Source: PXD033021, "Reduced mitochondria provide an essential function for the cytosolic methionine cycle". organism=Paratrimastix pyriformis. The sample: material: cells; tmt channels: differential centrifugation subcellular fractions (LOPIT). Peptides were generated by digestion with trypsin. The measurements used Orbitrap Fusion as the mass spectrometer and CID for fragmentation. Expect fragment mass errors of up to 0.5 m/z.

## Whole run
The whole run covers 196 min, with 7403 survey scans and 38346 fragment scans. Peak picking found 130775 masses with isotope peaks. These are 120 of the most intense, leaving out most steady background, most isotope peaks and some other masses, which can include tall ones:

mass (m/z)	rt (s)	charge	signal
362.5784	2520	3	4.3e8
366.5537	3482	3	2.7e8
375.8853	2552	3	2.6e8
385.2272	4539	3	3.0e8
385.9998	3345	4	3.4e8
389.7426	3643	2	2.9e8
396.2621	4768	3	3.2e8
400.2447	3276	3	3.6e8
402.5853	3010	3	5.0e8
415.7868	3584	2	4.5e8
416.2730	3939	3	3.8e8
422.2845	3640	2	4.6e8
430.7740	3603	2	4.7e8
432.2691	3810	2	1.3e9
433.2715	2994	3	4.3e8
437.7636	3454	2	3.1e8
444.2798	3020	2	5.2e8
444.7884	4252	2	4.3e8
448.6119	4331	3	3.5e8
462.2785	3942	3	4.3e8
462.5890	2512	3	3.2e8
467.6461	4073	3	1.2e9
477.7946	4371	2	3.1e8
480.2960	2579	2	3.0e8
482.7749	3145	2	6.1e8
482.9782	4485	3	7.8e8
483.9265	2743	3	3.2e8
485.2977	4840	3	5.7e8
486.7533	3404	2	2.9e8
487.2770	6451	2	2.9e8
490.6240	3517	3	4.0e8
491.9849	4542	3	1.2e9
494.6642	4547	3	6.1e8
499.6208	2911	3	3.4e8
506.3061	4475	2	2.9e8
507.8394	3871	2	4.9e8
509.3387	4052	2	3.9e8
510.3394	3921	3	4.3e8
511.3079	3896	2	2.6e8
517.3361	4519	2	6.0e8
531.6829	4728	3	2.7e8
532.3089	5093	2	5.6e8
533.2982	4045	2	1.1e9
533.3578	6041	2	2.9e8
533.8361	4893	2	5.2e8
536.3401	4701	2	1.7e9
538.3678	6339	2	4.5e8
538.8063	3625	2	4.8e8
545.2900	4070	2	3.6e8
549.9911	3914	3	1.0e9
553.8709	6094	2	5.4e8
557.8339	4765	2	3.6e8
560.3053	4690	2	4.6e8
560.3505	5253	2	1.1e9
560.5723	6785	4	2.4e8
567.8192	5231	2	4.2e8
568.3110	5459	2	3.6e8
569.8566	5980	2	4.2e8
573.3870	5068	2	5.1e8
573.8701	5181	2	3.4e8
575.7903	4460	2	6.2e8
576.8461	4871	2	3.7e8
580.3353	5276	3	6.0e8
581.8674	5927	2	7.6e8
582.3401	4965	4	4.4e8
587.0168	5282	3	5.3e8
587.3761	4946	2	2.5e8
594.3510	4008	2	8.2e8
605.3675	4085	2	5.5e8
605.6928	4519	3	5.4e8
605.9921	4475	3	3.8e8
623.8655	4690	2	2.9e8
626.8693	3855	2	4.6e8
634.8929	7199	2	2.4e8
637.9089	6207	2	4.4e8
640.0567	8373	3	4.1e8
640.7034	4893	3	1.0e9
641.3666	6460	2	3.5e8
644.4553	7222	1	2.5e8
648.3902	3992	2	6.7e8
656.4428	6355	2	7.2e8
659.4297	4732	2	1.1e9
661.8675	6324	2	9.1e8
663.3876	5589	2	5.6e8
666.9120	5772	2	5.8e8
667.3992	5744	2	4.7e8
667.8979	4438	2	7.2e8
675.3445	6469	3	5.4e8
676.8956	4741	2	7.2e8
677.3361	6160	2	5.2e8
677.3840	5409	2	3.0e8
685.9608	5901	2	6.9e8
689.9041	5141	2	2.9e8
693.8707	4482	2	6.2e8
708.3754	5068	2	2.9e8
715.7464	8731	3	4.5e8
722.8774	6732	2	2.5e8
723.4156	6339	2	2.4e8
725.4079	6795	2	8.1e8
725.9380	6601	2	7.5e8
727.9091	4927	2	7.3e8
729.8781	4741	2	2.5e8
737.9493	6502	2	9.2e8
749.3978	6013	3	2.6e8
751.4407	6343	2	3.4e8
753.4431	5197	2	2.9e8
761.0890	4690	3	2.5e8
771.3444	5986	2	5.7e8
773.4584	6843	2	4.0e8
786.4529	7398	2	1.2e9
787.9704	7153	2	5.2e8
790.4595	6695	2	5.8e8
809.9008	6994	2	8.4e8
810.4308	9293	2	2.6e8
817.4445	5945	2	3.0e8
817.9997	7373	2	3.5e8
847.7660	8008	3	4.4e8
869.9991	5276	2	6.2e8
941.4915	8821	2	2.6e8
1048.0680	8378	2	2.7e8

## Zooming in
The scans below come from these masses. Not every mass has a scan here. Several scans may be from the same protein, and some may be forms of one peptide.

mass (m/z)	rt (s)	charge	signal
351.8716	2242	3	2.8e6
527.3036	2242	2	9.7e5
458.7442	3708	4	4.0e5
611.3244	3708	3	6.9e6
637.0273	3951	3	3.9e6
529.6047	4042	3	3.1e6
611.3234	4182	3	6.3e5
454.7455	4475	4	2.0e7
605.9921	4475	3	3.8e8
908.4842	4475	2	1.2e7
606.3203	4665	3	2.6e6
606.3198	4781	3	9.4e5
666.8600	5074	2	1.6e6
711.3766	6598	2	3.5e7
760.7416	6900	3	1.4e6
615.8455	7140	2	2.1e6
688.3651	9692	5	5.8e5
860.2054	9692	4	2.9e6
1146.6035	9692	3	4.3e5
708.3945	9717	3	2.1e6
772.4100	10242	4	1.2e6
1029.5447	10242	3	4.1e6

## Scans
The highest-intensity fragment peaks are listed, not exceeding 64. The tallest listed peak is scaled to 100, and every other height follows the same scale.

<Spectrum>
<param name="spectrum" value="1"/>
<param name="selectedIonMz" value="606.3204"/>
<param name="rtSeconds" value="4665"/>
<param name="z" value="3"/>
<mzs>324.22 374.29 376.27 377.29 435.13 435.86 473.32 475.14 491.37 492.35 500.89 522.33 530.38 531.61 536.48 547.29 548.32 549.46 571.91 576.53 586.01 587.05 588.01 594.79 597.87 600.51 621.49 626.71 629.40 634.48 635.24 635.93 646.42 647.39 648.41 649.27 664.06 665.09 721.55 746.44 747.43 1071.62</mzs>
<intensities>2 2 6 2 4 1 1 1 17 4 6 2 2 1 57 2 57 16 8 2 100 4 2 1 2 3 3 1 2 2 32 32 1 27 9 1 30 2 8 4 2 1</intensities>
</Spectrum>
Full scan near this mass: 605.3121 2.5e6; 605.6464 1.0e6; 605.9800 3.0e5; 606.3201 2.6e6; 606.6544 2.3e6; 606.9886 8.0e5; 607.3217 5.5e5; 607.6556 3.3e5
First choice: [TMT6plex]-HC[Carbamidomethyl]NLDMAVVGN[Deamidated]K[TMT6plex] [99%]
From: 60S ribosomal protein L9 (PAPYR_7380, A0ABQ8UD58)
Fragment annotation:
- y1, 376.27
- y1 M+1, 377.29
- b5^2+, 435.13
- y2, 491.37
- y2 M+1, 492.35
- b6^2+, 500.89
- y3-H2O, 530.38
- b7^2+, 536.48
- y3, 548.32
- y3 M+1, 549.46
- b8^2+, 586.01
- prec-H2O^3+, 600.51
- b9^2+, 635.24
- y4, 647.39
- y4 M+1, 648.41
- b10^2+, 664.06
- b11^2+, 721.55
- y5, 746.44
- y5 M+1, 747.43

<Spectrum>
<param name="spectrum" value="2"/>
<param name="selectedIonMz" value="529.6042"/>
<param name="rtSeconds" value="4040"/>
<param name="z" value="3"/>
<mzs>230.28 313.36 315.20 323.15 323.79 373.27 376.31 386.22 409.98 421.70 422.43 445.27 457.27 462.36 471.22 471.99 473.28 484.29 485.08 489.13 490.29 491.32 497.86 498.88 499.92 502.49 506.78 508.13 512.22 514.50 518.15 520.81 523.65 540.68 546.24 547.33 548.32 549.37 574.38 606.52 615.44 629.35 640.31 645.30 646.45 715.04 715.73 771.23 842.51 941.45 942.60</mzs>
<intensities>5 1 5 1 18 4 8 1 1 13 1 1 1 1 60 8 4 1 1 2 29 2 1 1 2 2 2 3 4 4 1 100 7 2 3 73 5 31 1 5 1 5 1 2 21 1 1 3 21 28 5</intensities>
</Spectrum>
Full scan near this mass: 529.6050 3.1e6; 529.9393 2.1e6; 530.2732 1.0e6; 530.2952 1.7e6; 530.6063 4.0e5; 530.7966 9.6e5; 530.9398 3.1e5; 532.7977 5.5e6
Compared with scan 1, this peptide measures about 230.15 Da lighter. Shared peaks include that scan's y1. Moved by the same mass, divided by the ion's charge: scan 1's b7^2+ to 421.70, b8^2+ to 471.22, b10^2+ to 549.37, b11^2+ to 606.52.
First choice: HC[Carbamidomethyl]NLDMAVVGNK[TMT6plex] [99%]
From: 60S ribosomal protein L9 (PAPYR_7380, A0ABQ8UD58)
Fragment annotation:
- y4^2+, 323.79
- y5^2+, 373.27
- y1, 376.31
- b7^2+, 421.70
- b8^2+, 471.22
- y2-NH3, 473.28
- y2, 490.29
- y2 M+1, 491.32
- b4-NH3, 508.13
- b9^2+, 520.81
- y3, 547.33
- y3 M+1, 548.32
- b10^2+, 549.37
- b11^2+, 606.52
- y4-NH3, 629.35
- y4, 646.45
- b6, 771.23
- b7, 842.51
- b8, 941.45
- b8 M+1, 942.60

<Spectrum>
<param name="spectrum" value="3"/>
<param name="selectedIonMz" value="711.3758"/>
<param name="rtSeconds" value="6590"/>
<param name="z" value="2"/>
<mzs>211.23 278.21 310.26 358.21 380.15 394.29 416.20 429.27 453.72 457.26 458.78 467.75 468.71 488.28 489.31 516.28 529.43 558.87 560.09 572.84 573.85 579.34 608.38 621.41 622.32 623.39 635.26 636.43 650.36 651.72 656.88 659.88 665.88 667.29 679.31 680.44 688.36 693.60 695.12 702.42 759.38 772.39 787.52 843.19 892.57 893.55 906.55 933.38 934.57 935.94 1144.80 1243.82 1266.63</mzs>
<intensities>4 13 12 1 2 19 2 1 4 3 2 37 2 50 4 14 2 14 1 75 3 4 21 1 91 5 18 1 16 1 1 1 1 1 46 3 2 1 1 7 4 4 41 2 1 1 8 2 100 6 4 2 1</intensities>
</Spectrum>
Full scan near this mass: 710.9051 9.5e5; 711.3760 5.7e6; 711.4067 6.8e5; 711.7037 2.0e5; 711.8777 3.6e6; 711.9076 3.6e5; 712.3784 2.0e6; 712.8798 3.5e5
First choice: [TMT6plex]-SVYAHFPIVC[Carbamidomethyl] [99%]
From: 60S ribosomal protein L9 (PAPYR_7380, A0ABQ8UD58)
Fragment annotation:
- y2, 278.21
- b5^2+, 394.29
- b6^2+, 467.75
- y4, 488.28
- y4 M+1, 489.31
- b7^2+, 516.28
- b8^2+, 572.84
- b3, 579.34
- b9^2+ or a4, 622.32
- y5, 635.26
- y5 M+1, 636.43
- b4, 650.36
- prec-H2O^2+, 702.42
- a5, 759.38
- y6, 772.39
- b5, 787.52
- a6, 906.55
- b6, 934.57
- b8, 1144.80
- b9, 1243.82

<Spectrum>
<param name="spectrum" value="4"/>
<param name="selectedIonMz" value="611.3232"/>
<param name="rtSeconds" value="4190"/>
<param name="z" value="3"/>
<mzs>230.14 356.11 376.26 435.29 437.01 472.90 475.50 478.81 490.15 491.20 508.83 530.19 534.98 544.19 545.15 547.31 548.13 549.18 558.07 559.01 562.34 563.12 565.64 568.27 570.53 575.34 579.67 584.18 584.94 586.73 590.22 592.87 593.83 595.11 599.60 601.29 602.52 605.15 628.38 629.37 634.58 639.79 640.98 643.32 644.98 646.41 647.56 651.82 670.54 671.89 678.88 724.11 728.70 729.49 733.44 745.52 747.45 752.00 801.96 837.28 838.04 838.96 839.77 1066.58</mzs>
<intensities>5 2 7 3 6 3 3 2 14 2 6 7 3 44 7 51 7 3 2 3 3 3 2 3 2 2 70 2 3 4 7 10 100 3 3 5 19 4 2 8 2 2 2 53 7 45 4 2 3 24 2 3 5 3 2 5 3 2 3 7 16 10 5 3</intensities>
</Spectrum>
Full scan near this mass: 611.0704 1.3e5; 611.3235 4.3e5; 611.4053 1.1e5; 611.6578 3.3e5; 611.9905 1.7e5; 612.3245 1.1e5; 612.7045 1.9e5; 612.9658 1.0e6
Relative to scan 2, the neutral mass is about 245.16 Da heavier. Shared peaks include scan 2's y1, y2, y3 and y4. Shifted by that mass, divided by the ion's charge: that scan's b7^2+ to 544.19, b8^2+ to 593.83, b9^2+ to 643.32, b10^2+ to 671.89.
First choice: [TMT6plex]-HC[Carbamidomethyl]NLDM[Oxidation]AVVGNK[TMT6plex] [99%]
From: 60S ribosomal protein L9 (PAPYR_7380, A0ABQ8UD58)
Fragment annotation:
- y1, 376.26
- y2, 490.15
- y2 M+1, 491.20
- b6^2+, 508.83
- b7^2+, 544.19
- y3, 547.31
- y3 M+1, 548.13
- b8^2+, 593.83
- y4-H2O, 628.38
- y4-NH3, 629.37
- b9^2+, 643.32
- y4, 646.41
- y4 M+1, 647.56
- b10^2+, 671.89
- y11^2+, 733.44
- y5, 745.52

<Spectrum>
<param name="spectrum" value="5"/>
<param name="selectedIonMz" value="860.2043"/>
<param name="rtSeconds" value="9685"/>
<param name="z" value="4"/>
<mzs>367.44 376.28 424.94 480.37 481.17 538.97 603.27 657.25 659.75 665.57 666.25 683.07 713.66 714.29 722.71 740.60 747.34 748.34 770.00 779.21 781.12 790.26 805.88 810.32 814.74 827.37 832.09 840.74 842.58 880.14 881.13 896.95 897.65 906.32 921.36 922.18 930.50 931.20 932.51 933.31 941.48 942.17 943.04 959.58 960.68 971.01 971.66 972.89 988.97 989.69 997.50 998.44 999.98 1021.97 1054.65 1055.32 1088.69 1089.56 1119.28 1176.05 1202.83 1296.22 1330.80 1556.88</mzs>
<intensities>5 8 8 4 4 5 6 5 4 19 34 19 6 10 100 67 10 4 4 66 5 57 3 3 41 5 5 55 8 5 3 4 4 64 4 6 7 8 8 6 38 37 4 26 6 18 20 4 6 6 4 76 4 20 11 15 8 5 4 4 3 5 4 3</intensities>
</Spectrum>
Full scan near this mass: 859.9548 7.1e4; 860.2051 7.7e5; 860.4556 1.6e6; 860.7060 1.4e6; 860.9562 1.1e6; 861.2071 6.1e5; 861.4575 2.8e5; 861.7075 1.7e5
First choice: [TMT6plex]-DLC[Carbamidomethyl]ELVENQLIAMTVDC[Carbamidomethyl]QDIDK[TMT6plex]K[TMT6plex] [99%]
From: COP9 signalosome complex subunit 6 (PAPYR_9904, A0ABQ8U741)
Fragment annotation:
- y2^2+, 367.44
- y1, 376.28
- y3^2+, 424.94
- y5^2+, 538.97
- y7^2+, 683.07
- b10^2+, 722.71
- y8^2+, 740.60
- b4, 747.34
- b4 M+1, 748.34
- b11-H2O^2+, 770.00
- b11^2+, 779.21
- y9^2+, 790.26
- b12^2+, 814.74
- y10^2+, 840.74
- b5-H2O, 842.58
- b13^2+, 880.14
- y11^2+, 906.32
- b14^2+, 930.50
- y12-H2O^2+, 932.51
- b6, 959.58
- b6 M+1, 960.68
- b15-H2O^2+, 971.01
- y13^2+, 998.44
- y14^2+, 1054.65
- b7, 1088.69
- b7 M+1, 1089.56
- b8, 1202.83
- b9, 1330.80
- b11, 1556.88

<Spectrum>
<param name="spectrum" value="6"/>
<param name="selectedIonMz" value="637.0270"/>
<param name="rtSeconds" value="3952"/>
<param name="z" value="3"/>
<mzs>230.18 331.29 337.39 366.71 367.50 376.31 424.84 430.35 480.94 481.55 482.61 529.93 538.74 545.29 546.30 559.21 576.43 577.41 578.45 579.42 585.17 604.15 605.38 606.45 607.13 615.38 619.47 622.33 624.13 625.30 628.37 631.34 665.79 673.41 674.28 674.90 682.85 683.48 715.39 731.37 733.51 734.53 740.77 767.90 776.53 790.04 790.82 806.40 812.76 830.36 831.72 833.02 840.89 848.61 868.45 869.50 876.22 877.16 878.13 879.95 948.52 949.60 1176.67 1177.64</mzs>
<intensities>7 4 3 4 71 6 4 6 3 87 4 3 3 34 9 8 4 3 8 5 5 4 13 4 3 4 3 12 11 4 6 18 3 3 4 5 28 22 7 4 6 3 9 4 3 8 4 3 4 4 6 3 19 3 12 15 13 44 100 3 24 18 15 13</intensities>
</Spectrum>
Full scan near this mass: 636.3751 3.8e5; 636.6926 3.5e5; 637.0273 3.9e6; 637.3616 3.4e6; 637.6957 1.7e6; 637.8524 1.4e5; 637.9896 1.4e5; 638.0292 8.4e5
Against scan 5, the neutral mass is about 1528.73 Da lighter. The peaks in common include scan 5's y1, y2^2+, y7^2+, y8^2+ and y9^2+.
First choice: [TMT6plex]-TVDC[Carbamidomethyl]QDIDK[TMT6plex]K[TMT6plex] [99%]
From: COP9 signalosome complex subunit 6 (PAPYR_9904, A0ABQ8U741)
Fragment annotation:
- b1, 331.29
- y2^2+, 367.50
- y1, 376.31
- b2, 430.35
- y4^2+, 481.55
- b3, 545.29
- b3 M+1, 546.30
- prec-H2O^3+, 631.34
- y7^2+, 682.85
- y2, 733.51
- y2 M+1, 734.53
- y8^2+, 740.77
- y9^2+, 790.04
- y3, 848.61
- b6, 948.52
- b6 M+1, 949.60
- b8, 1176.67
- b8 M+1, 1177.64

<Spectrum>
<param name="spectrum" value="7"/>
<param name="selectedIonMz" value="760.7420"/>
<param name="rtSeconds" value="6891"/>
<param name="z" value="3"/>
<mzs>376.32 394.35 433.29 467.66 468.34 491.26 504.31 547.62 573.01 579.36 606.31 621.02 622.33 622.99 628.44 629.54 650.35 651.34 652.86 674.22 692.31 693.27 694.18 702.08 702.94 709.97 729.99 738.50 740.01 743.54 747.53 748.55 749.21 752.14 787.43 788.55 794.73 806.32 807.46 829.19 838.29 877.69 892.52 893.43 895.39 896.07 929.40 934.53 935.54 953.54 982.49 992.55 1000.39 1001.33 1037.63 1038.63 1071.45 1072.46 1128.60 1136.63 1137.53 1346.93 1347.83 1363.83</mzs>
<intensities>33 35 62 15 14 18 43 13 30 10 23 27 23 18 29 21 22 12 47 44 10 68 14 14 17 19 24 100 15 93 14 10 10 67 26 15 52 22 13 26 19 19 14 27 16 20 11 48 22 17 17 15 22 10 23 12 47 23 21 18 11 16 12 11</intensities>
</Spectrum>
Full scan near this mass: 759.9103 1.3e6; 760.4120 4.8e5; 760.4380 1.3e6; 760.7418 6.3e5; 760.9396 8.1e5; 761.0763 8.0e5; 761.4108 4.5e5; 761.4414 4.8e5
Compared with scan 3, the neutral mass is about 858.47 Da heavier. Recurring here: scan 3's b3, b4, b5, b5^2+, b6 and b8^2+. Moved by the same mass: that scan's y2 to 1136.63 (y8 here).
First choice: [TMT6plex]-SVYAHFPIVC[Carbamidomethyl]AISDDK[TMT6plex] [99%]
From: 60S ribosomal protein L9 (PAPYR_7380, A0ABQ8UD58)
Fragment annotation:
- y1, 376.32
- b5^2+, 394.35
- y2, 491.26
- b8^2+, 573.01
- b3, 579.36
- y3, 606.31
- b4, 650.35
- b4 M+1, 651.34
- y10^2+, 674.22
- y4, 693.27
- y4 M+1, 694.18
- y11^2+, 747.53
- b5, 787.43
- b5 M+1, 788.55
- b12^2+, 794.73
- y5, 806.32
- y5 M+1, 807.46
- b13-H2O^2+, 829.19
- b13^2+, 838.29
- b14^2+, 895.39
- b6, 934.53
- b6 M+1, 935.54
- y15^2+, 982.49
- y7, 1037.63
- y7 M+1, 1038.63
- y8, 1136.63
- y8 M+1, 1137.53

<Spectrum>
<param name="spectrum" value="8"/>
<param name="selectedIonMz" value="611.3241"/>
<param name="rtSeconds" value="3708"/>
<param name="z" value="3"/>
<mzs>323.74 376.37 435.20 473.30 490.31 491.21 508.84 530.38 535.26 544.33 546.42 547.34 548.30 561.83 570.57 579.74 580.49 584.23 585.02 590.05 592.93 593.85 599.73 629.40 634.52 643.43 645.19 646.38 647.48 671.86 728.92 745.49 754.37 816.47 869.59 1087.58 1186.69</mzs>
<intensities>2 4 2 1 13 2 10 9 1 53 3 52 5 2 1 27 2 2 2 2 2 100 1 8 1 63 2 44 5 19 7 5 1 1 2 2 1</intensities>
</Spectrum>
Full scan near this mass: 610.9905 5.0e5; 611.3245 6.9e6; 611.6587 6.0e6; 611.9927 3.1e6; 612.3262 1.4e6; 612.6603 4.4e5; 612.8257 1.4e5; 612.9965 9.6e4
Same precursor as scan 4, but 8 min earlier. Shared peaks include scan 4's b8^2+, b9^2+, b10^2+, y1, y2, y3, y4 and y5.
First choice: [TMT6plex]-HC[Carbamidomethyl]NLDM[Oxidation]AVVGNK[TMT6plex] [99%]
From: 60S ribosomal protein L9 (PAPYR_7380, A0ABQ8UD58)
Fragment annotation:
- y4^2+, 323.74
- y1, 376.37
- b5^2+, 435.20
- y2, 490.31
- y2 M+1, 491.21
- b6^2+, 508.84
- y3-NH3, 530.38
- b7^2+, 544.33
- y3, 547.34
- y3 M+1, 548.30
- b8^2+, 593.85
- y4-NH3, 629.40
- b9^2+, 643.43
- y4, 646.38
- y4 M+1, 647.48
- b10^2+, 671.86
- b11^2+, 728.92
- y5, 745.49
- b4, 754.37
- y6, 816.47
- b5, 869.59
- b7, 1087.58

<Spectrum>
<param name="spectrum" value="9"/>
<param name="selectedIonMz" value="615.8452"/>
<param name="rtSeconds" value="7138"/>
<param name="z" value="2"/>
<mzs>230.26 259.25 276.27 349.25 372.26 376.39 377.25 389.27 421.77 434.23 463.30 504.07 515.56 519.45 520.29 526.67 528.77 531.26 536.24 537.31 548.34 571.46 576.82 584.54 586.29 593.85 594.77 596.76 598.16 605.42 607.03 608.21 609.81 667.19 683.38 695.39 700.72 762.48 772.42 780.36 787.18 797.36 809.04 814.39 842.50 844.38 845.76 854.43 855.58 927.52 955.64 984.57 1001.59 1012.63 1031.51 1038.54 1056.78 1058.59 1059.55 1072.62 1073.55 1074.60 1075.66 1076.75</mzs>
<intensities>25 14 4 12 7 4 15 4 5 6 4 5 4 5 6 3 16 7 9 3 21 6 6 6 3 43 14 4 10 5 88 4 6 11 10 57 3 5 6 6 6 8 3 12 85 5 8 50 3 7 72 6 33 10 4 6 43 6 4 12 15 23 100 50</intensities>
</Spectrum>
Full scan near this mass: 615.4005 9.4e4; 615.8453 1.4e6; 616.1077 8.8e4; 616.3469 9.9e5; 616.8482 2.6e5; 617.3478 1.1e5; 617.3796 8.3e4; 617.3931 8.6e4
First choice: [TMT6plex]-FGNFFITR [99%]
From: Pre-mRNA-splicing factor RSE1 (PAPYR_6125, A0ABQ8UH97)
Fragment annotation:
- y2-NH3, 259.25
- y2, 276.27
- a1, 349.25
- y3-NH3, 372.26
- b1, 377.25
- y3, 389.27
- b2, 434.23
- a3, 520.29
- b3-NH3, 531.26
- y4, 536.24
- y4 M+1, 537.31
- b3, 548.34
- prec-H2O^2+, 607.03
- y5, 683.38
- b4, 695.39
- y6-NH3, 780.36
- y6, 797.36
- b5, 842.50
- y7, 854.43
- y7 M+1, 855.58
- a6, 927.52
- b6, 955.64
- b7-H2O, 1038.54
- b7, 1056.78

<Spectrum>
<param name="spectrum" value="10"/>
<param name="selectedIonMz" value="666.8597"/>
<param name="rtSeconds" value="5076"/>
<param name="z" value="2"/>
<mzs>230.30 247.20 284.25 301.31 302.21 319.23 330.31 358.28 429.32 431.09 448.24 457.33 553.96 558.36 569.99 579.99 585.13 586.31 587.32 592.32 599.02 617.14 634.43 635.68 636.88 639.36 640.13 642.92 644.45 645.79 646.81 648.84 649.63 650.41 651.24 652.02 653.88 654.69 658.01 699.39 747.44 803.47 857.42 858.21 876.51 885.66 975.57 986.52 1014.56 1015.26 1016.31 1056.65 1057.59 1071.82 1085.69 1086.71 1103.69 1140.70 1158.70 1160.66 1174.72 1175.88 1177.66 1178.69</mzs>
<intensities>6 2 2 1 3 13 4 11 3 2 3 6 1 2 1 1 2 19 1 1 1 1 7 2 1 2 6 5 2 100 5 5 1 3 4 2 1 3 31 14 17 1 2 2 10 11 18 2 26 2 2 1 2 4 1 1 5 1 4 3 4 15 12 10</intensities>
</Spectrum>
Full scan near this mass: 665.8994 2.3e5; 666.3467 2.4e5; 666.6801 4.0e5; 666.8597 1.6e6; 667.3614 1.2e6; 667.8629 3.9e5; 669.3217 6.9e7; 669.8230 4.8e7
First choice: [TMT6plex]-QVELWEGSR [99%]
From: 60S ribosomal protein L9 (PAPYR_7380, A0ABQ8UD58)
Fragment annotation:
- y3-NH3, 302.21
- y3, 319.23
- a1, 330.31
- b1, 358.28
- a2, 429.32
- y4, 448.24
- b2, 457.33
- b3, 586.31
- b3 M+1, 587.32
- y5, 634.43
- prec-H2O^2+, 658.01
- b4, 699.39
- y6, 747.44
- y7, 876.51
- b5, 885.66
- y8, 975.57
- b6, 1014.56
- b7, 1071.82
- b8, 1158.70

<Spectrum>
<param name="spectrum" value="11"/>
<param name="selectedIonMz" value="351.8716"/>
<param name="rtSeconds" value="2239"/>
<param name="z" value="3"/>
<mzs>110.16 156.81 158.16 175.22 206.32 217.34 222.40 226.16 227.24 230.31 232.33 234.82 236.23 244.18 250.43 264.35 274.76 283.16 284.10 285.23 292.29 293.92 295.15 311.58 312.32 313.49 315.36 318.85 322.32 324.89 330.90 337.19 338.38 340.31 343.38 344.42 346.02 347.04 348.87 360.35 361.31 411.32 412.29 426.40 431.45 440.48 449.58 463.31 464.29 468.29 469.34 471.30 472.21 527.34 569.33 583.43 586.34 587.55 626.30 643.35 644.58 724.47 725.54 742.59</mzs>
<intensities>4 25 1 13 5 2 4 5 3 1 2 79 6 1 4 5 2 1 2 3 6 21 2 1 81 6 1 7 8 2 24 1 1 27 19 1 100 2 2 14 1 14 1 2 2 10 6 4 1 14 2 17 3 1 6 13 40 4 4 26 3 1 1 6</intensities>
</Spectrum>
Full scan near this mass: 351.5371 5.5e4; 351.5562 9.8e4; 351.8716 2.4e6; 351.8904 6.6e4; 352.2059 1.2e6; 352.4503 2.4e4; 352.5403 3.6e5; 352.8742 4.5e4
First choice: [TMT6plex]-LQDGVHR [99%]
From: U3 small nucleolar RNA-associated protein 11 (PAPYR_10212, A0ABQ8UAC1)
Fragment annotation:
- imm H, 110.16
- y2^2+ or y4^3+, 156.81
- y1, 175.22
- y3^2+, 206.32
- y4^2+, 234.82
- y5^2+, 292.29
- b3^2+, 293.92
- y2, 312.32
- b4^2+, 322.32
- b1, 343.38
- prec-H2O^3+, 346.02
- y3, 411.32
- y3 M+1, 412.29
- b6^2+, 440.48
- y4, 468.29
- y4 M+1, 469.34
- b2, 471.30
- b2 M+1, 472.21
- y5, 583.43
- b3, 586.34
- b4, 643.35
- b5, 742.59

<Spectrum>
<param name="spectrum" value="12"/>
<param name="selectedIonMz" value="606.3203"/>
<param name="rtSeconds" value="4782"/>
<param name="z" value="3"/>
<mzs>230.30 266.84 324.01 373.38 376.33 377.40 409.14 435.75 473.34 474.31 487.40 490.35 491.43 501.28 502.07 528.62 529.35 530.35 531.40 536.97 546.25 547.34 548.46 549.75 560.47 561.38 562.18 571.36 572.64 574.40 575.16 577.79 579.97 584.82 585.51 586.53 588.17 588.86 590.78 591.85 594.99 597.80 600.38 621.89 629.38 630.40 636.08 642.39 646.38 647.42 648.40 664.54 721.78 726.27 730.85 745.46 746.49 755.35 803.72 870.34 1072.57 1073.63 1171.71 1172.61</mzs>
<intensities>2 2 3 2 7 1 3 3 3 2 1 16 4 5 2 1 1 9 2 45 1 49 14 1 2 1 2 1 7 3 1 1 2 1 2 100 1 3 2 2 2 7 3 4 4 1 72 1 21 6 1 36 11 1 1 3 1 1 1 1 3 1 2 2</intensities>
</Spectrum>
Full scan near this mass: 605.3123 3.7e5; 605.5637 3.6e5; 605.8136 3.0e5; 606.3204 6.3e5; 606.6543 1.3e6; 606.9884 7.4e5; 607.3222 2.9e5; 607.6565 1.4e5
The same precursor as scan 1, but 2 min later. A modification may sit on another residue here, which would move the fragments between the two sites. The peaks in common include scan 1's b6^2+, b7^2+, b10^2+, b11^2+ and y1.
First choice: [TMT6plex]-HC[Carbamidomethyl]N[Deamidated]LDMAVVGNK[TMT6plex] [95%]
From: 60S ribosomal protein L9 (PAPYR_7380, A0ABQ8UD58)
Fragment annotation:
- y1, 376.33
- y1 M+1, 377.40
- b5^2+, 435.75
- y2-NH3, 473.34
- y2, 490.35
- y2 M+1, 491.43
- b6^2+, 501.28
- y3-NH3, 530.35
- y3-NH3 M+1, 531.40
- b7^2+, 536.97
- y3, 547.34
- y3 M+1, 548.46
- b8^2+, 586.53
- prec-H2O^3+, 600.38
- y4-NH3, 629.38
- y4-NH3 M+1, 630.40
- b9^2+, 636.08
- y4, 646.38
- y4 M+1, 647.42
- b10^2+, 664.54
- b11^2+, 721.78
- y5, 745.46
- y5 M+1, 746.49
- b7, 1072.57
- b7 M+1, 1073.63
- b8, 1171.71
- b8 M+1, 1172.61

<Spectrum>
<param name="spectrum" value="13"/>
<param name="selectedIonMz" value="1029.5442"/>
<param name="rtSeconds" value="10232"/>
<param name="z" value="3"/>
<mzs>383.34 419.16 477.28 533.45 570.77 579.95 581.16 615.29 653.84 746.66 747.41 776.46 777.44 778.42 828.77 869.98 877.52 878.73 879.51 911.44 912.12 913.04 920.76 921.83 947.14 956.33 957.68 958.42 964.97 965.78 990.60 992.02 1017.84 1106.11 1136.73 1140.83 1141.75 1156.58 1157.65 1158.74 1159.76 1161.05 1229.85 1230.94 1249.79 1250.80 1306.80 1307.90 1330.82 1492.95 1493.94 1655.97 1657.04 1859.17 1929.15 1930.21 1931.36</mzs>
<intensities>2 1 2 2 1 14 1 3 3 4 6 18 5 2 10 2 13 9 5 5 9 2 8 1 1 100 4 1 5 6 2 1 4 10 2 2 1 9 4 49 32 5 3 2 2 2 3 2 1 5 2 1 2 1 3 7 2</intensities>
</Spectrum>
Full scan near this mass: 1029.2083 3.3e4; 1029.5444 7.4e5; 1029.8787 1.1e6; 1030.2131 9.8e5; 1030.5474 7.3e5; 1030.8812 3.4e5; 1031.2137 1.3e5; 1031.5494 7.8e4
First choice: [TMT6plex]-GVFPDYDILGWYTTAPALTPSDTK[TMT6plex] [99%]
From: COP9 signalosome complex subunit 6 (PAPYR_9904, A0ABQ8U741)
Fragment annotation:
- y2, 477.28
- b3, 533.45
- y9^2+, 579.95
- y10^2+, 615.29
- y5, 776.46
- y5 M+1, 777.44
- b12^2+, 828.77
- y6, 877.52
- b14-H2O^2+, 920.76
- b15-H2O^2+, 956.33
- b15^2+, 964.97
- y7, 990.60
- b8, 1136.73
- y9-H2O, 1140.83
- y9-H2O M+1, 1141.75
- b19^2+, 1156.58
- y9, 1158.74
- y9 M+1, 1159.76
- y10, 1229.85
- y10 M+1, 1230.94
- b9, 1249.79
- b9 M+1, 1250.80
- b10, 1306.80
- b10 M+1, 1307.90
- y11, 1330.82
- b11, 1492.95
- b11 M+1, 1493.94
- b12, 1655.97
- b15, 1929.15

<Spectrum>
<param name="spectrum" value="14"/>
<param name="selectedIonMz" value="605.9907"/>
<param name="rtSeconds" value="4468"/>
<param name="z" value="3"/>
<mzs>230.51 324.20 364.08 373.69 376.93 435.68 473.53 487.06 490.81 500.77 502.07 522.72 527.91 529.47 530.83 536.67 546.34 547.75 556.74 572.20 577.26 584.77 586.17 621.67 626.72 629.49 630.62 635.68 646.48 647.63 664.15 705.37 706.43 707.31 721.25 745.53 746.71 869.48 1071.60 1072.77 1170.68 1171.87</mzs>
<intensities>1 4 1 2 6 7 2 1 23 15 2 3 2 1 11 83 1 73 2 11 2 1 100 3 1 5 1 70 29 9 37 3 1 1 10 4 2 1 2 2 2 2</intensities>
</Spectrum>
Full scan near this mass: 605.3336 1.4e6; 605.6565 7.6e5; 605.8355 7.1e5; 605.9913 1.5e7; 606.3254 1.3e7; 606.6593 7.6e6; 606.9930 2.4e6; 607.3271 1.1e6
Compared with scan 2, this peptide measures about 229.16 Da heavier. The peaks in common include scan 2's y4. Shifted by that mass, divided by the ion's charge: scan 2's b7 to 1071.60, b7^2+ to 536.67, b8 to 1170.68, b8^2+ to 586.17, b9^2+ to 635.68.
First choice: [TMT6plex]-HC[Carbamidomethyl]NLDMAVVGNK[TMT6plex] [99%]
From: 60S ribosomal protein L9 (PAPYR_7380, A0ABQ8UD58)
Fragment annotation:
- b6^2+, 500.77
- b7^2+, 536.67
- b8^2+, 586.17
- y4-NH3, 629.49
- y4-NH3 M+1, 630.62
- b9^2+, 635.68
- y4, 646.48
- y4 M+1, 647.63
- b10^2+, 664.15
- b11^2+, 721.25
- y5, 745.53
- y5 M+1, 746.71
- b5, 869.48
- b7, 1071.60
- b7 M+1, 1072.77
- b8, 1170.68

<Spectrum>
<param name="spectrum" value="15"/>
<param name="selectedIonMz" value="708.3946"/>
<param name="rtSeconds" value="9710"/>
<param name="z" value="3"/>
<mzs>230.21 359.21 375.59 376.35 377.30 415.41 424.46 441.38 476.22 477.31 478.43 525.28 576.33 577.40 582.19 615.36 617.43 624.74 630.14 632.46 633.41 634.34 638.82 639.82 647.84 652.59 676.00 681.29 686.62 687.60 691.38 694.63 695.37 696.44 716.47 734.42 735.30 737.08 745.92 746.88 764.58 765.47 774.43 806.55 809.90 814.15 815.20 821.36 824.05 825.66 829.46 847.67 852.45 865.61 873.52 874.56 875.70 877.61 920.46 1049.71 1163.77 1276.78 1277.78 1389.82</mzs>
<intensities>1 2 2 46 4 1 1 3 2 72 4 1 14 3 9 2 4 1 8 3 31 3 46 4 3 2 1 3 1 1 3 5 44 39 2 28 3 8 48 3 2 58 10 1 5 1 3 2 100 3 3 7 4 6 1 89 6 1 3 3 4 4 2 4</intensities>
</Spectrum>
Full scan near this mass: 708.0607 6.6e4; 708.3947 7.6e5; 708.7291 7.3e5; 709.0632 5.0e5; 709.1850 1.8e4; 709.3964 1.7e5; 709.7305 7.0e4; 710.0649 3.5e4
First choice: unassigned

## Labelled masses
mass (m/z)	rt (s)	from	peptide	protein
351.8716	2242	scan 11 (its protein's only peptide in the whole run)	[TMT6plex]-LQDGVHR	U3 small nucleolar RNA-associated protein 11 (A0ABQ8UAC1) (rests on one peptide)
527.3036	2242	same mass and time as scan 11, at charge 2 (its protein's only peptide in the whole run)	[TMT6plex]-LQDGVHR	U3 small nucleolar RNA-associated protein 11 (A0ABQ8UAC1) (rests on one peptide)
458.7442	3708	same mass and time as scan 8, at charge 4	[TMT6plex]-HC[Carbamidomethyl]NLDM[Oxidation]AVVGNK[TMT6plex]	60S ribosomal protein L9 (A0ABQ8UD58)
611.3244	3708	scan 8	[TMT6plex]-HC[Carbamidomethyl]NLDM[Oxidation]AVVGNK[TMT6plex]	60S ribosomal protein L9 (A0ABQ8UD58)
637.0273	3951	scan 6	[TMT6plex]-TVDC[Carbamidomethyl]QDIDK[TMT6plex]K[TMT6plex]	COP9 signalosome complex subunit 6 (A0ABQ8U741)
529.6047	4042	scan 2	HC[Carbamidomethyl]NLDMAVVGNK[TMT6plex]	60S ribosomal protein L9 (A0ABQ8UD58)
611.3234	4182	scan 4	[TMT6plex]-HC[Carbamidomethyl]NLDM[Oxidation]AVVGNK[TMT6plex]	60S ribosomal protein L9 (A0ABQ8UD58)
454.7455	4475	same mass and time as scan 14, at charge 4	[TMT6plex]-HC[Carbamidomethyl]NLDMAVVGNK[TMT6plex]	60S ribosomal protein L9 (A0ABQ8UD58)
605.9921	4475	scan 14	[TMT6plex]-HC[Carbamidomethyl]NLDMAVVGNK[TMT6plex]	60S ribosomal protein L9 (A0ABQ8UD58)
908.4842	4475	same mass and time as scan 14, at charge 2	[TMT6plex]-HC[Carbamidomethyl]NLDMAVVGNK[TMT6plex]	60S ribosomal protein L9 (A0ABQ8UD58)
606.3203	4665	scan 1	[TMT6plex]-HC[Carbamidomethyl]NLDMAVVGN[Deamidated]K[TMT6plex]	60S ribosomal protein L9 (A0ABQ8UD58)
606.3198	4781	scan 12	[TMT6plex]-HC[Carbamidomethyl]N[Deamidated]LDMAVVGNK[TMT6plex]	60S ribosomal protein L9 (A0ABQ8UD58)
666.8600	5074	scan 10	[TMT6plex]-QVELWEGSR	60S ribosomal protein L9 (A0ABQ8UD58)
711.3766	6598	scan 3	[TMT6plex]-SVYAHFPIVC[Carbamidomethyl]	60S ribosomal protein L9 (A0ABQ8UD58)
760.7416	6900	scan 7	[TMT6plex]-SVYAHFPIVC[Carbamidomethyl]AISDDK[TMT6plex]	60S ribosomal protein L9 (A0ABQ8UD58)
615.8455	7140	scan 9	[TMT6plex]-FGNFFITR	Pre-mRNA-splicing factor RSE1 (A0ABQ8UH97)
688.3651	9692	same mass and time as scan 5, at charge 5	[TMT6plex]-DLC[Carbamidomethyl]ELVENQLIAMTVDC[Carbamidomethyl]QDIDK[TMT6plex]K[TMT6plex]	COP9 signalosome complex subunit 6 (A0ABQ8U741)
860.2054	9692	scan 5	[TMT6plex]-DLC[Carbamidomethyl]ELVENQLIAMTVDC[Carbamidomethyl]QDIDK[TMT6plex]K[TMT6plex]	COP9 signalosome complex subunit 6 (A0ABQ8U741)
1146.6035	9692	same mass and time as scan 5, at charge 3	[TMT6plex]-DLC[Carbamidomethyl]ELVENQLIAMTVDC[Carbamidomethyl]QDIDK[TMT6plex]K[TMT6plex]	COP9 signalosome complex subunit 6 (A0ABQ8U741)
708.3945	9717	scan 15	unknown	-
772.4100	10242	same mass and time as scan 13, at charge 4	[TMT6plex]-GVFPDYDILGWYTTAPALTPSDTK[TMT6plex]	COP9 signalosome complex subunit 6 (A0ABQ8U741)
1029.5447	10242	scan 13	[TMT6plex]-GVFPDYDILGWYTTAPALTPSDTK[TMT6plex]	COP9 signalosome complex subunit 6 (A0ABQ8U741)

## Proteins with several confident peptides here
- Scans 1, 2, 3, 4, 7, 8, 10, 12 and 14: 4 peptides of 60S ribosomal protein L9 (PAPYR_7380, A0ABQ8UD58). These scans cover residues 40-51, 53-61 and 91-106 of its 187 residues.
- Scans 5, 6 and 13: 3 peptides of COP9 signalosome complex subunit 6 (PAPYR_9904, A0ABQ8U741). These scans cover residues 77-100 and 104-126 of its 291 residues.